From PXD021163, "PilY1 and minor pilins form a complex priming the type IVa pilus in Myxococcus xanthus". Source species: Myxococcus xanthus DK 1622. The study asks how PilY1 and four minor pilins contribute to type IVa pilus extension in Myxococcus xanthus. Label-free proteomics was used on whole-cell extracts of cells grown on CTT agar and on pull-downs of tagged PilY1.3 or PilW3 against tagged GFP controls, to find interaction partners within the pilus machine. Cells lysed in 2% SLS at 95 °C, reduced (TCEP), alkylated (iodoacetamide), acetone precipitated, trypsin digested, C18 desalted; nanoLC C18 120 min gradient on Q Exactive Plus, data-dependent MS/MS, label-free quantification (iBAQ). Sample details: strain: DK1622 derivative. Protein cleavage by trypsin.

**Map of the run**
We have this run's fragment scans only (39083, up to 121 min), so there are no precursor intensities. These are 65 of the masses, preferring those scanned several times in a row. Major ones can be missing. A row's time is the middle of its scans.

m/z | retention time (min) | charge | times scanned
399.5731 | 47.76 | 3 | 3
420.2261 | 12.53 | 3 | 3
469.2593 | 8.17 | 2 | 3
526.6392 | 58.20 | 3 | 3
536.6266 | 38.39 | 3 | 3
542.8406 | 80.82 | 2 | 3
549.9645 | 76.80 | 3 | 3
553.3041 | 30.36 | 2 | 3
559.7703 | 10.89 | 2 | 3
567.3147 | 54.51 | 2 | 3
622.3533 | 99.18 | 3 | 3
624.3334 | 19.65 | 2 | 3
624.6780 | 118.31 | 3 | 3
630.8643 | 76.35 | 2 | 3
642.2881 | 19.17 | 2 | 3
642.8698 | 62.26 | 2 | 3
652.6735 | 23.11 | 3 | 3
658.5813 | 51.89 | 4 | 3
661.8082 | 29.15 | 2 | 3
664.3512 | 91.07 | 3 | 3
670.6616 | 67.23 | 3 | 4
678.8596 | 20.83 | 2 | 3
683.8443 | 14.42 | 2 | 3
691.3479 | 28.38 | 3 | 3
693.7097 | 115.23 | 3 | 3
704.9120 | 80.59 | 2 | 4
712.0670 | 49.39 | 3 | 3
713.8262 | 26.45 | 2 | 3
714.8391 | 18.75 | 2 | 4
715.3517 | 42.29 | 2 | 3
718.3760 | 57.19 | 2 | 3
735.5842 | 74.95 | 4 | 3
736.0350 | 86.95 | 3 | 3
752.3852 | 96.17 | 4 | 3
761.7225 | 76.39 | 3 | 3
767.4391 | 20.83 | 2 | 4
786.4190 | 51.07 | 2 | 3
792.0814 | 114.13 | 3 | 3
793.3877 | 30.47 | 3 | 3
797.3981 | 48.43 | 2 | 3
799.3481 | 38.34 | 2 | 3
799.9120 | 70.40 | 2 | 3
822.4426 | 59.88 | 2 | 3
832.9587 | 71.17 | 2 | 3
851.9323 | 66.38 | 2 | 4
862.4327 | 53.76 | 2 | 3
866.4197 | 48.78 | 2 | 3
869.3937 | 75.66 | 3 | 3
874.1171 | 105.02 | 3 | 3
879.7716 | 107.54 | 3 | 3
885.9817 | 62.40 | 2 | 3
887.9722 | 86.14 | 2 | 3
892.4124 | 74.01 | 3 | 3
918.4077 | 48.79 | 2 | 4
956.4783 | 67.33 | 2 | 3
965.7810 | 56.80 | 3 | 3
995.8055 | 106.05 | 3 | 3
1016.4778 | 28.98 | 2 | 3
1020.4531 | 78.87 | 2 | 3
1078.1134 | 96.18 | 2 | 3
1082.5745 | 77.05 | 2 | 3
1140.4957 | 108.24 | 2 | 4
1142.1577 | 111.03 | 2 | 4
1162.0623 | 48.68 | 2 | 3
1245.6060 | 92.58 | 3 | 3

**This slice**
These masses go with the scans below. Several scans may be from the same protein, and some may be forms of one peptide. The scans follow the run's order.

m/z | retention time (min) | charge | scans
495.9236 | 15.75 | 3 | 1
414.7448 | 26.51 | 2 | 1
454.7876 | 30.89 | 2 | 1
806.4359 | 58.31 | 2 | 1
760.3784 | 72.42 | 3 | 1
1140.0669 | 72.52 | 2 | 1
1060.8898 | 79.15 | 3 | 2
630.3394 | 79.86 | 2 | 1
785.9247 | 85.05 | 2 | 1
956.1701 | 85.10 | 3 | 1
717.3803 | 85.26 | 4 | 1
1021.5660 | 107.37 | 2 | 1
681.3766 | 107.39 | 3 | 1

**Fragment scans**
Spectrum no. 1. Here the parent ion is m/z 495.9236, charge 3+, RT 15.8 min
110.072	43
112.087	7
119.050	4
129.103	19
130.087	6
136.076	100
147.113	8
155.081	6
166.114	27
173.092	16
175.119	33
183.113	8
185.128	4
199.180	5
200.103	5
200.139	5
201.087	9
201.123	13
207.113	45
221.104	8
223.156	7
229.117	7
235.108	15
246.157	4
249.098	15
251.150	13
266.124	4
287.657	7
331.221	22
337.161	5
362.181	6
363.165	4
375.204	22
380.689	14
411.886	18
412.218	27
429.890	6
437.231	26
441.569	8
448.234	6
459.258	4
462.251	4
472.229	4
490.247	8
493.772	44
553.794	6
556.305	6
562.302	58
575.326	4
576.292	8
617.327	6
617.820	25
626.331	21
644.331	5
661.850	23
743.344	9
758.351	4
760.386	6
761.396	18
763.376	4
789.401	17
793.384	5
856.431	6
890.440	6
Proposed sequence: YAQHLIGEQDRR 0.99
Explained peaks:
- 136.076: imm. Y
- 562.302: y9++
- 207.113: a2+
- 493.772: y8++
- 110.072: imm. H
- 175.119: y1+
- 166.114: y2++
- 437.231: y7++
- 617.820: y10-NH3++
- 661.850: y11++
- 375.204: y9+++
- 331.221: y2+
- 626.331: y10++
- 235.108: b2+
- 380.689: y6++
- 251.150: internal HL
- 743.344: y6-NH3+
- 441.569: y11+++
- 490.247: parent-NH3+++
- 223.156: internal HL-CO
- 287.657: y4++
- 112.087: imm. R-NH3
- 856.431: y7-NH3+
- 553.794: y9-NH3++
- 617.327: y10-H2O++
- 200.103: internal AQ
- 337.161: internal AQH
- 266.124: internal QH
- 363.165: b3+

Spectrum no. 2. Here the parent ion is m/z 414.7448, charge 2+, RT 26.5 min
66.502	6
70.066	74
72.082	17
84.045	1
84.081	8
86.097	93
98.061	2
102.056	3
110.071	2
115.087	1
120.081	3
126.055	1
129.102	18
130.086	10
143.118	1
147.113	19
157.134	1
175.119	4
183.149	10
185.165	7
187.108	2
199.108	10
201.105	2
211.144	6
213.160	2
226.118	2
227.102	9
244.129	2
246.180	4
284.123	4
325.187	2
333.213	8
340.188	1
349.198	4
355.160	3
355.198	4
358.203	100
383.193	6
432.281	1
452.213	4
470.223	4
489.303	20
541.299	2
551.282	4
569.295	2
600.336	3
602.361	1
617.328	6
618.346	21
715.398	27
Proposed sequence: LPEGVSVK 0.99
Explained peaks:
- 358.203: y7++
- 86.097: imm. L/I
- 70.066: imm. P
- 715.398: y7+
- 618.346: y6+
- 489.303: y5+
- 147.113: y1+
- 129.102: y1-H2O+
- 72.082: imm. V
- 183.149: a2+
- 199.108: internal PE-CO
- 130.086: y1-NH3+
- 227.102: internal PE
- 333.213: y3+
- 84.081: imm. K-NH3
- 383.193: internal PEGV
- 211.144: b2+
- 349.198: y7-H2O++
- 284.123: internal PEG
- 246.180: y2+
- 470.223: internal PEGVS
- 600.336: y6-H2O+
- 102.056: imm. E
- 226.118: internal GVS-H2O
- 569.295: internal PEGVSV
- 187.108: internal VS
- 244.129: internal GVS
- 432.281: y4+
- 84.045: imm. E-H2O
- 340.188: b3+

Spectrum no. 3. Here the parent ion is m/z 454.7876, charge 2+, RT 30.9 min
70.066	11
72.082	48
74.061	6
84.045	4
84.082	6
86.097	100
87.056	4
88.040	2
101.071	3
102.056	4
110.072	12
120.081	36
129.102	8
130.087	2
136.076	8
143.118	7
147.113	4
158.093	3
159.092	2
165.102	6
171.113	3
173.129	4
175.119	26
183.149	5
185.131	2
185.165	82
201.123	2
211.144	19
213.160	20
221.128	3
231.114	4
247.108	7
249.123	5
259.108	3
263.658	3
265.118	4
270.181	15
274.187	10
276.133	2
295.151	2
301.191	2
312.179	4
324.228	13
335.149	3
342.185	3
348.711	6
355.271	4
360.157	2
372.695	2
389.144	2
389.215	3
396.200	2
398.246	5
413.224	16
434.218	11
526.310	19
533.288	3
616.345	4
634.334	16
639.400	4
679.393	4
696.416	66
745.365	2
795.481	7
Proposed sequence: LVGLITHR 0.99
Explained peaks:
- 86.097: imm. L/I
- 185.165: a2+
- 696.416: y6+
- 72.082: imm. V
- 175.119: y1+
- 213.160: b2+
- 526.310: y4+
- 413.224: y3+
- 270.181: b3+
- 110.072: imm. H
- 795.481: y7+
- 143.118: internal GL-CO
- 348.711: y6++
- 74.061: imm. T
- 398.246: y7++
- 639.400: y5+
- 312.179: y2+
- 679.393: y6-NH3+
- 158.093: y1-NH3+
- 263.658: y4++
- 171.113: internal GL
- 396.200: y3-NH3+
- 295.151: y2-NH3+

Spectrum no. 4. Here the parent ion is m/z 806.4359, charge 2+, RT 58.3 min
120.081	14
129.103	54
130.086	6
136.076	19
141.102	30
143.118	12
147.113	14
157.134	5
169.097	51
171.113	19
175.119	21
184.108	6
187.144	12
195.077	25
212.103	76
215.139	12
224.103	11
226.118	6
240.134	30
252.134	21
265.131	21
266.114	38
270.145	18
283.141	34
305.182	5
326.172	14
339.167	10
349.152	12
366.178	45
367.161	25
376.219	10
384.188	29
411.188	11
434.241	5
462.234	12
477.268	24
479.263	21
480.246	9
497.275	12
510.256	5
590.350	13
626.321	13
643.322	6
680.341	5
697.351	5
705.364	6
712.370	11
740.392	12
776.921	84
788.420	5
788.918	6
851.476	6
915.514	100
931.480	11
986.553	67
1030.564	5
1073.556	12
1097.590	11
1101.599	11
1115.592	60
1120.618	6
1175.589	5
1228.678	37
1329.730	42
Proposed sequence: NPATLEAPEVLTASAK 0.99
Explained peaks:
- 915.514: y9+
- 212.103: b2+
- 986.553: y10+
- 1115.592: y11+
- 129.103: y1-H2O+
- 169.097: internal PA
- 366.178: b4-H2O+
- 1329.730: y13+
- 266.114: b3-NH3+
- 1228.678: y12+
- 283.141: b3+
- 141.102: internal PA-CO
- 384.188: b4+
- 367.161: b4-NH3+
- 195.077: b2-NH3+
- 477.268: y5+
- 252.134: internal PAT-H2O
- 479.263: b5-H2O+
- 265.131: b3-H2O+
- 270.145: internal PAT
- 147.113: y1+
- 326.172: internal PEV
- 590.350: y6+
- 626.321: b6+
- 497.275: b5+
- 187.144: internal TL-CO
- 215.139: internal TL
- 1097.590: y11-H2O+
- 376.219: y4+
- 480.246: b5-NH3+
- 130.086: y1-NH3+
- 184.108: a2+
- 305.182: y3+
- 697.351: b7+

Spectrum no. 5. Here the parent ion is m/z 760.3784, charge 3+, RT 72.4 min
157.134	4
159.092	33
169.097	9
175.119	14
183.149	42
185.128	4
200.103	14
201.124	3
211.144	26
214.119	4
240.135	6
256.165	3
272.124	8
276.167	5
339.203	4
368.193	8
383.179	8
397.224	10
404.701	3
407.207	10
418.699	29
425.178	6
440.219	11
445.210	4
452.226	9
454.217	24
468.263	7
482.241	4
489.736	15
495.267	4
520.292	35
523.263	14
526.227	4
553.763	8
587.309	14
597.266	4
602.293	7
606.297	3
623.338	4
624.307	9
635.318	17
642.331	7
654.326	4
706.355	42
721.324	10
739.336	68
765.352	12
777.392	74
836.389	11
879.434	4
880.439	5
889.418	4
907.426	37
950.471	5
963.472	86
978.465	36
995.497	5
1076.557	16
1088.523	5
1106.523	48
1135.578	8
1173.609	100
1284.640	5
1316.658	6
Proposed sequence: AAATHATDPAAQPLWAADIMTR 0.99
Explained peaks:
- 1173.609: y10+
- 963.472: y8+
- 777.392: y7+
- 739.336: b8+
- 1106.523: b12+
- 706.355: y6+
- 183.149: internal PL-CO
- 907.426: b10+
- 978.465: b11+
- 520.292: y4+
- 159.092: imm. W
- 418.699: b9++
- 211.144: internal PL
- 454.217: b10++
- 635.318: y5+
- 1076.557: y9+
- 489.736: b11++
- 523.263: b6+
- 587.309: y10++
- 175.119: y1+
- 200.103: internal AQ
- 836.389: b9+
- 407.207: y3+
- 721.324: b8-H2O+
- 397.224: internal PLW
- 624.307: b7+
- 169.097: internal PA
- 452.226: b5+
- 553.763: b12++
- 368.193: internal PAAQ
- 642.331: y11-H2O++
- 602.293: b13++
- 468.263: internal PLWA
- 240.135: internal PAA
- 1316.658: b14+
- 425.178: internal HATD
- 276.167: y2+
- 950.471: a11+
- 1284.640: y11-NH3+
- 654.326: internal PLWAAD
- 214.119: b3+
- 495.267: a6+
- 889.418: b10-H2O+
- 339.203: internal QPL
- 879.434: a10+
- 482.241: y8++
- 445.210: b10-H2O++
- 606.297: b7-H2O+

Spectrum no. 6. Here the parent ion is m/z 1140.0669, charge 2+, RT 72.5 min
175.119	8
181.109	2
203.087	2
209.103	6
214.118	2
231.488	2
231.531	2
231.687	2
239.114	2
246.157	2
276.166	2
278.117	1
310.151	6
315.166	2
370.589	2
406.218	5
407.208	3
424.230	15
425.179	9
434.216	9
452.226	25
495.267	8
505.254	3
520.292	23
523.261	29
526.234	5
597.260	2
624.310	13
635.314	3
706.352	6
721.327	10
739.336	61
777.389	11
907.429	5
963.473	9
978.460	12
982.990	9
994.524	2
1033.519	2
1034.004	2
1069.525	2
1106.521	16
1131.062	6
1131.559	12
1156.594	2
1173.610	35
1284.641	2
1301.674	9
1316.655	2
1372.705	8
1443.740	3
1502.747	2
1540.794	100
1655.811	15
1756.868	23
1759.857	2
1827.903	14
Same neutral mass as scan 5, in a different charge state and at about the same time. Recurring here: that scan's y2+, y3+, y4+, y5+, y6+, y7+, y8+ and y10+.
Proposed sequence: AAATHATDPAAQPLWAADIMTR 0.99
Explained peaks:
- 1540.794: y14+
- 739.336: b8+
- 1173.610: y10+
- 523.261: b6+
- 452.226: b5+
- 1756.868: y16+
- 520.292: y4+
- 1106.521: b12+
- 424.230: a5+
- 1655.811: y15+
- 1827.903: y17+
- 624.310: b7+
- 978.460: b11+
- 1131.559: parent-NH3++
- 777.389: y7+
- 721.327: b8-H2O+
- 425.179: internal HATD
- 434.216: b5-H2O+
- 1301.674: y11+
- 982.990: y18++
- 963.473: y8+
- 175.119: y1+
- 1372.705: y12+
- 495.267: a6+
- 1131.062: parent-H2O++
- 706.352: y6+
- 209.103: internal HA
- 310.151: internal ATH
- 907.429: b10+
- 505.254: b6-H2O+
- 407.208: y3+
- 1443.740: y13+
- 635.314: y5+
- 1316.655: b14+
- 276.166: y2+
- 1284.641: y11-NH3+
- 1759.857: b18+
- 1502.747: b15+
- 1033.519: y19++
- 214.118: b3+
- 1156.594: y10-NH3+
- 315.166: b4+
- 181.109: internal HA-CO
- 239.114: internal TH

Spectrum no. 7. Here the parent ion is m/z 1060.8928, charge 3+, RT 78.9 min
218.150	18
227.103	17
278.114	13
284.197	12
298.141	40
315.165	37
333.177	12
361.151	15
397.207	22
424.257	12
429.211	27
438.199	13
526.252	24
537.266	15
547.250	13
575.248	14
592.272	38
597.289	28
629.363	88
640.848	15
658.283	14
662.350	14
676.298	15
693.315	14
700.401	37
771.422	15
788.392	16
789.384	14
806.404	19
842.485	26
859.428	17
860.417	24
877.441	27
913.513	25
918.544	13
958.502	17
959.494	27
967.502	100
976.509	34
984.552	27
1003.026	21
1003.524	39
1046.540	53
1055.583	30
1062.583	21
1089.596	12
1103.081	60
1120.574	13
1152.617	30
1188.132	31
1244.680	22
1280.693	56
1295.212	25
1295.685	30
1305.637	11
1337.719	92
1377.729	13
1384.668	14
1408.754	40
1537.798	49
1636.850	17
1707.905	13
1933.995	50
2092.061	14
Proposed sequence: TNVNYTLAVISAPEAVEAGPGAAAAAAAPAKDAK 0.99
Explained peaks:
- 967.502: y22++
- 1337.719: y16+
- 629.363: y6+
- 1103.081: y25++
- 1280.693: y15+
- 1046.540: y24++
- 1933.995: y22+
- 1537.798: y18+
- 1408.754: y17+
- 298.141: b3-NH3+
- 1003.524: y23++ isotope
- 592.272: b5+
- 700.401: y7+
- 315.165: b3+
- 976.509: b9+
- 1188.132: y27++
- 1055.583: y12+
- 1152.617: y26++
- 597.289: internal PEAVEA
- 429.211: b4+
- 877.441: b8+
- 959.494: b9-NH3+
- 984.552: y11+
- 842.485: y9+
- 1295.212: y29++
- 913.513: y10+
- 860.417: b8-NH3+
- 526.252: internal PEAVE
- 1244.680: y28++
- 397.207: internal PEAV
- 1003.026: y23++
- 806.404: b7+
- 218.150: y2+
- 1636.850: y19+
- 859.428: b8-H2O+
- 958.502: b9-H2O+
- 227.103: internal PE
- 788.392: b7-H2O+
- 676.298: b6-NH3+
- 640.848: y15++
- 575.248: b5-NH3+
- 789.384: b7-NH3+
- 2092.061: y24+
- 693.315: b6+
- 278.114: internal NY
- 1707.905: y20+
- 333.177: y3+
- 284.197: internal LAV
- 1089.596: b10+

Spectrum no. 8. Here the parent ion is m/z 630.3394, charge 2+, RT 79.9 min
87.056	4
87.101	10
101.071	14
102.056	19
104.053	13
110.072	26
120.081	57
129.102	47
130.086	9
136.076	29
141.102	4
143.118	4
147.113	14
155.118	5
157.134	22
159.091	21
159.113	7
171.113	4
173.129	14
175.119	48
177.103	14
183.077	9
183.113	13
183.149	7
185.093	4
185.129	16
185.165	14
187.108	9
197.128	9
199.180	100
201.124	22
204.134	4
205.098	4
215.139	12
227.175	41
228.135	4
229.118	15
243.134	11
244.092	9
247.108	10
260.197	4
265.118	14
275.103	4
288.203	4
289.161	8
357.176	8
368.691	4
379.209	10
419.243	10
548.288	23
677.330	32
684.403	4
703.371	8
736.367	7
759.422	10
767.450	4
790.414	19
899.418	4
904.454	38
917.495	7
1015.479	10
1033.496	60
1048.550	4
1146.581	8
Proposed sequence: LLENLEEMIR 0.99
Explained peaks:
- 199.180: a2+
- 1033.496: y8+
- 175.119: y1+
- 227.175: b2+
- 904.454: y7+
- 677.330: y5+
- 548.288: y4+
- 102.056: imm. E
- 790.414: y6+
- 104.053: imm. M
- 215.139: internal LE-CO
- 243.134: internal LE
- 419.243: y3+
- 1015.479: y8-H2O+
- 244.092: internal EN
- 357.176: internal LEN
- 1146.581: y9+
- 288.203: y2+
- 87.056: imm. N
- 228.135: internal NL

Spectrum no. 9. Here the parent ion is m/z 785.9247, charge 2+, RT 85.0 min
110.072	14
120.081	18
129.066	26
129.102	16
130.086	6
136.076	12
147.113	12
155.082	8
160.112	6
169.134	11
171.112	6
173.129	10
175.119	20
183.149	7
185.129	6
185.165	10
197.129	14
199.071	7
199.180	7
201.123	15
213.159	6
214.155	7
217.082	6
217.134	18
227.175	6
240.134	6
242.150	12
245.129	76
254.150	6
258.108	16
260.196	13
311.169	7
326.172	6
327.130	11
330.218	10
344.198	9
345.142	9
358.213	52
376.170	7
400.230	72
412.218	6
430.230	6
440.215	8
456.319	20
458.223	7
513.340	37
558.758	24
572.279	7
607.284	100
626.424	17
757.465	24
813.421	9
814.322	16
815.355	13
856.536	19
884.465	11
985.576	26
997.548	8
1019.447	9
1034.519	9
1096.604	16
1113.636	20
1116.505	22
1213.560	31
Proposed sequence: GAESLQEVMLGPVLK 0.90
Explained peaks:
- 513.340: y5+
- 129.066: b2+
- 985.576: y9+
- 757.465: y7+
- 1113.636: y10+
- 456.319: y4+
- 856.536: y8+
- 626.424: y6+
- 129.102: y1-H2O+
- 258.108: b3+
- 1096.604: y10-NH3+
- 260.196: y2+
- 147.113: y1+
- 327.130: b4-H2O+
- 345.142: b4+
- 344.198: internal VML
- 440.215: b5-H2O+
- 458.223: b5+
- 130.086: y1-NH3+
- 254.150: internal GPV
- 430.230: a5+

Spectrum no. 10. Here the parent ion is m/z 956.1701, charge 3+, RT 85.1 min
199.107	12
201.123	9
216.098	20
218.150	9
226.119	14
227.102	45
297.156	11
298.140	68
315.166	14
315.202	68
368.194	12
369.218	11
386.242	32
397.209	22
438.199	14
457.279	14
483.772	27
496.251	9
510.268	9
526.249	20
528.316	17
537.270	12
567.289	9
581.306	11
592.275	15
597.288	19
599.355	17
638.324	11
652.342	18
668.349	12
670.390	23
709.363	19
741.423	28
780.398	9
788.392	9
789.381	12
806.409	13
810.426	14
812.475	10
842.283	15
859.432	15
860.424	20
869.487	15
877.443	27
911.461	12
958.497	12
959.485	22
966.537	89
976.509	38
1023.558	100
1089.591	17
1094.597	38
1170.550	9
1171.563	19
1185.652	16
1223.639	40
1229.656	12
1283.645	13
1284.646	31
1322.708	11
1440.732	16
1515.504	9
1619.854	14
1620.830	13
Relative to scan 7, this peptide measures about 314.17 Da lighter. Recurring here: scan 7's b3+, b5+, b7+, b8+, b9+, b10+ and y2+. Shifted by that mass: that scan's y6+ to 315.202 (y3+ here), y7+ to 386.242 (y4+ here), y9+ to 528.316 (y6+ here), y10+ to 599.355 (y7+ here), y11+ to 670.390 (y8+ here).
Proposed sequence: TNVNYTLAVISAPEAVEAGPGAAAAAAAPAK 0.99
Explained peaks:
- 1023.558: y13+
- 966.537: y12+
- 298.140: b3-NH3+
- 315.202: y3+
- 227.102: internal PE
- 1223.639: y15+
- 1094.597: y14+
- 976.509: b9+
- 386.242: y4+
- 741.423: y9+
- 483.772: y12++
- 877.443: b8+
- 670.390: y8+
- 397.209: internal PEAV
- 959.485: b9-NH3+
- 860.424: b8-NH3+
- 216.098: b2+
- 526.249: internal PEAVE
- 597.288: internal PEAVEA
- 1089.591: b10+
- 599.355: y7+
- 528.316: y6+
- 592.275: b5+
- 859.432: b8-H2O+
- 869.487: y11+
- 457.279: y5+
- 810.426: y19++
- 1619.854: y19+
- 226.119: internal AGP
- 315.166: b3+
- 806.409: b7+
- 789.381: b7-NH3+
- 199.107: internal PE-CO
- 958.497: b9-H2O+
- 368.194: internal PGAAA
- 1229.656: b12-H2O+
- 369.218: y4-NH3+
- 1322.708: y16+
- 297.156: b3-H2O+
- 812.475: y10+
- 788.392: b7-H2O+
- 201.123: y2-NH3+
- 218.150: y2+

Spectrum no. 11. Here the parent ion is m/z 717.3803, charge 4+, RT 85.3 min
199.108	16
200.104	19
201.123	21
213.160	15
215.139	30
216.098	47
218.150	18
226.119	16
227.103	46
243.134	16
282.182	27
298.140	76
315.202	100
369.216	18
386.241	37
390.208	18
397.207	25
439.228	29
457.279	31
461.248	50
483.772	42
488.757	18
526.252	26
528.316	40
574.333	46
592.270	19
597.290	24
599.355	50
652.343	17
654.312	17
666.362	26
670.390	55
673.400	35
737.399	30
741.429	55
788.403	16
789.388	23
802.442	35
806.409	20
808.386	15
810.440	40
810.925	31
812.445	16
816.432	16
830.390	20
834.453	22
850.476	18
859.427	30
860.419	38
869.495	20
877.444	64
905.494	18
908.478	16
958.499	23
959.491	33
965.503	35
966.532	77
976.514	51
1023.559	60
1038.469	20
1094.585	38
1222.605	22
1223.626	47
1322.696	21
The same neutral mass as scan 10, in a different charge state and at about the same time. Shared peaks include scan 10's y9+, y11+, y12+, y12++, y13+, y14+, y15+ and y16+.
Proposed sequence: TNVNYTLAVISAPEAVEAGPGAAAAAAAPAK 0.99
Explained peaks:
- 315.202: y3+
- 966.532: y12+
- 298.140: b3-NH3+
- 877.444: b8+
- 1023.559: y13+
- 670.390: y8+
- 741.429: y9+
- 976.514: b9+
- 599.355: y7+
- 216.098: b2+
- 1223.626: y15+
- 227.103: internal PE
- 483.772: y12++
- 528.316: y6+
- 1094.585: y14+
- 860.419: b8-NH3+
- 386.241: y4+
- 959.491: b9-NH3+
- 457.279: y5+
- 215.139: internal TL
- 859.427: b8-H2O+
- 439.228: internal PGAAAA
- 526.252: internal PEAVE
- 397.207: internal PEAV
- 597.290: internal PEAVEA
- 789.388: b7-NH3+
- 958.499: b9-H2O+
- 201.123: y2-NH3+
- 1322.696: y16+
- 806.409: b7+
- 869.495: y11+
- 592.270: b5+
- 369.216: y4-NH3+
- 218.150: y2+
- 199.108: internal PE-CO
- 226.119: internal AGP
- 788.403: b7-H2O+
- 213.160: internal VI
Probably co-isolated: AQSSDEIVVGAEYEVLANTR, 3+, precursor 717.69. Ions: b2+ 200.104, y3+ 390.208, y4+ 461.248, y5+ 574.333, y6+ 673.400, y7+ 802.442, b8+ 830.390, y8+ 965.503, y11+ 1222.605

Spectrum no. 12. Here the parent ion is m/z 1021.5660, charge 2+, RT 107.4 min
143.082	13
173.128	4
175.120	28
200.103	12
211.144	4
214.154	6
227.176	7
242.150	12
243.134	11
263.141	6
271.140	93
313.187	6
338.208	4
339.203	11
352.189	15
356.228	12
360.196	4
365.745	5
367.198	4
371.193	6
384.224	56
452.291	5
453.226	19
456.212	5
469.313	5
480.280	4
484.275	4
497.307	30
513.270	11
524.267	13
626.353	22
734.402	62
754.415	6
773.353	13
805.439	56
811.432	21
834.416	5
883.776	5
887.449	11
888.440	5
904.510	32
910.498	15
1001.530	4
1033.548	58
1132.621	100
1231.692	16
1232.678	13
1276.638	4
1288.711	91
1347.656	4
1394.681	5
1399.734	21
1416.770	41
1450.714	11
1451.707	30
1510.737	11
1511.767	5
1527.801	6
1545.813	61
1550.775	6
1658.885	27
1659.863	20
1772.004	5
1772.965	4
Proposed sequence: AAQLLEQGVVEVAPLAFMR 0.90
Explained peaks:
- 1132.621: y10+
- 271.140: b3+
- 1288.711: y12+
- 734.402: y6+
- 1545.813: y14+
- 1033.548: y9+
- 384.224: b4+
- 805.439: y7+
- 1416.770: y13+
- 904.510: y8+
- 497.307: b5+
- 175.120: y1+
- 1658.885: y15+
- 626.353: b6+
- 811.432: b8+
- 1399.734: y13-NH3+
- 453.226: y3+
- 1231.692: y11+
- 910.498: b9+
- 524.267: y4+
- 143.082: b2+
- 242.150: internal QL
- 356.228: a4+
- 200.103: internal AQ
- 243.134: internal LE
- 227.176: internal LL
- 313.187: internal AQL
- 371.193: internal LEQ
- 214.154: internal QL-CO
- 1527.801: y14-H2O+
- 754.415: b7+
- 469.313: a5+
- 484.275: internal QLLE
- 211.144: internal PL
- 480.280: b5-NH3+
- 367.198: b4-NH3+

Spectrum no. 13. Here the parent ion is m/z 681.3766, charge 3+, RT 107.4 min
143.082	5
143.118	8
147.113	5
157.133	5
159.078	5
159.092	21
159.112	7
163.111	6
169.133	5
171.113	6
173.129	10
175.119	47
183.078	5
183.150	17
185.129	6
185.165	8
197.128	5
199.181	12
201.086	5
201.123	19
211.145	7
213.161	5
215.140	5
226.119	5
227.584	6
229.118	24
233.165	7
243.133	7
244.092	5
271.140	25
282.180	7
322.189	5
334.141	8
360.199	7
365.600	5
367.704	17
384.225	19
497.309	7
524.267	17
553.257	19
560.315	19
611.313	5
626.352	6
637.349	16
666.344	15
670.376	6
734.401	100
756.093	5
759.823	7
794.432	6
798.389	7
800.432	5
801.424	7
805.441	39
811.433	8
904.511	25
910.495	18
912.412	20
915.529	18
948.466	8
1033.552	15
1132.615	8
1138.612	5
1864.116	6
The same neutral mass as scan 12, at another charge and at about the same time. Shared peaks include that scan's b9+, y1+, y4+, y6+, y7+, y8+, y9+ and y10+.
Proposed sequence: AAQLLEQGVVEVAPLAFMR 0.99
Explained peaks:
- 734.401: y6+
- 175.119: y1+
- 805.441: y7+
- 904.511: y8+
- 271.140: b3+
- 229.118: internal VE
- 384.225: b4+
- 201.123: internal VE-CO
- 910.495: b9+
- 183.150: internal PL-CO
- 524.267: y4+
- 367.704: y6++
- 637.349: y5+
- 1033.552: y9+
- 143.118: internal VA-CO
- 1132.615: y10+
- 811.433: b8+
- 497.309: b5+
- 211.145: internal PL
- 243.133: internal LE
- 282.180: internal APL
- 185.129: internal LA
- 171.113: internal VA
- 626.352: b6+
- 143.082: b2+
- 157.133: internal LA-CO
- 1138.612: b11+
- 215.140: internal LE-CO

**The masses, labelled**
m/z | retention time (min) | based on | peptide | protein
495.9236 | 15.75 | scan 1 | YAQHLIGEQDRR | CBS domain protein (Q1D4L2)
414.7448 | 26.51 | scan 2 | LPEGVSVK | rplY
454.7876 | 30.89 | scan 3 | LVGLITHR | CBS domain protein (Q1D4L2)
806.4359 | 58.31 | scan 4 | NPATLEAPEVLTASAK | PhoH-like protein (Q1D373)
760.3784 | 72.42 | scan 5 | AAATHATDPAAQPLWAADIMTR | CBS domain protein (Q1D4L2)
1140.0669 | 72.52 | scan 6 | AAATHATDPAAQPLWAADIMTR | CBS domain protein (Q1D4L2)
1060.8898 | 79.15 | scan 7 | TNVNYTLAVISAPEAVEAGPGAAAAAAAPAKDAK | rplY
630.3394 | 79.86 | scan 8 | LLENLEEMIR | PhoH-like protein (Q1D373)
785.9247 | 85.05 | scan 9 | GAESLQEVMLGPVLK | PhoH-like protein (Q1D373)
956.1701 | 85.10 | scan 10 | TNVNYTLAVISAPEAVEAGPGAAAAAAAPAK | rplY
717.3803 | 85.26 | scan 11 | TNVNYTLAVISAPEAVEAGPGAAAAAAAPAK | rplY
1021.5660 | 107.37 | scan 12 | AAQLLEQGVVEVAPLAFMR | PhoH-like protein (Q1D373)
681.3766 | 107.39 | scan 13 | AAQLLEQGVVEVAPLAFMR | PhoH-like protein (Q1D373)

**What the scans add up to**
- Scans 1, 3, 5 and 6: 3 peptides of CBS domain protein (MXAN_4236, Q1D4L2). These scans cover residues 44-51, 56-77 and 124-135 of its 143 residues.
- Scans 2, 7, 10 and 11: 3 peptides of Large ribosomal subunit protein bL25 (rplY, Q1D293). These scans cover residues 166-207 of its 220 residues.
- Scans 4, 8, 9, 12 and 13: 4 peptides of PhoH-like protein (MXAN_4738, Q1D373). These scans cover residues 3-18, 71-80, 100-114 and 215-233 of its 361 residues.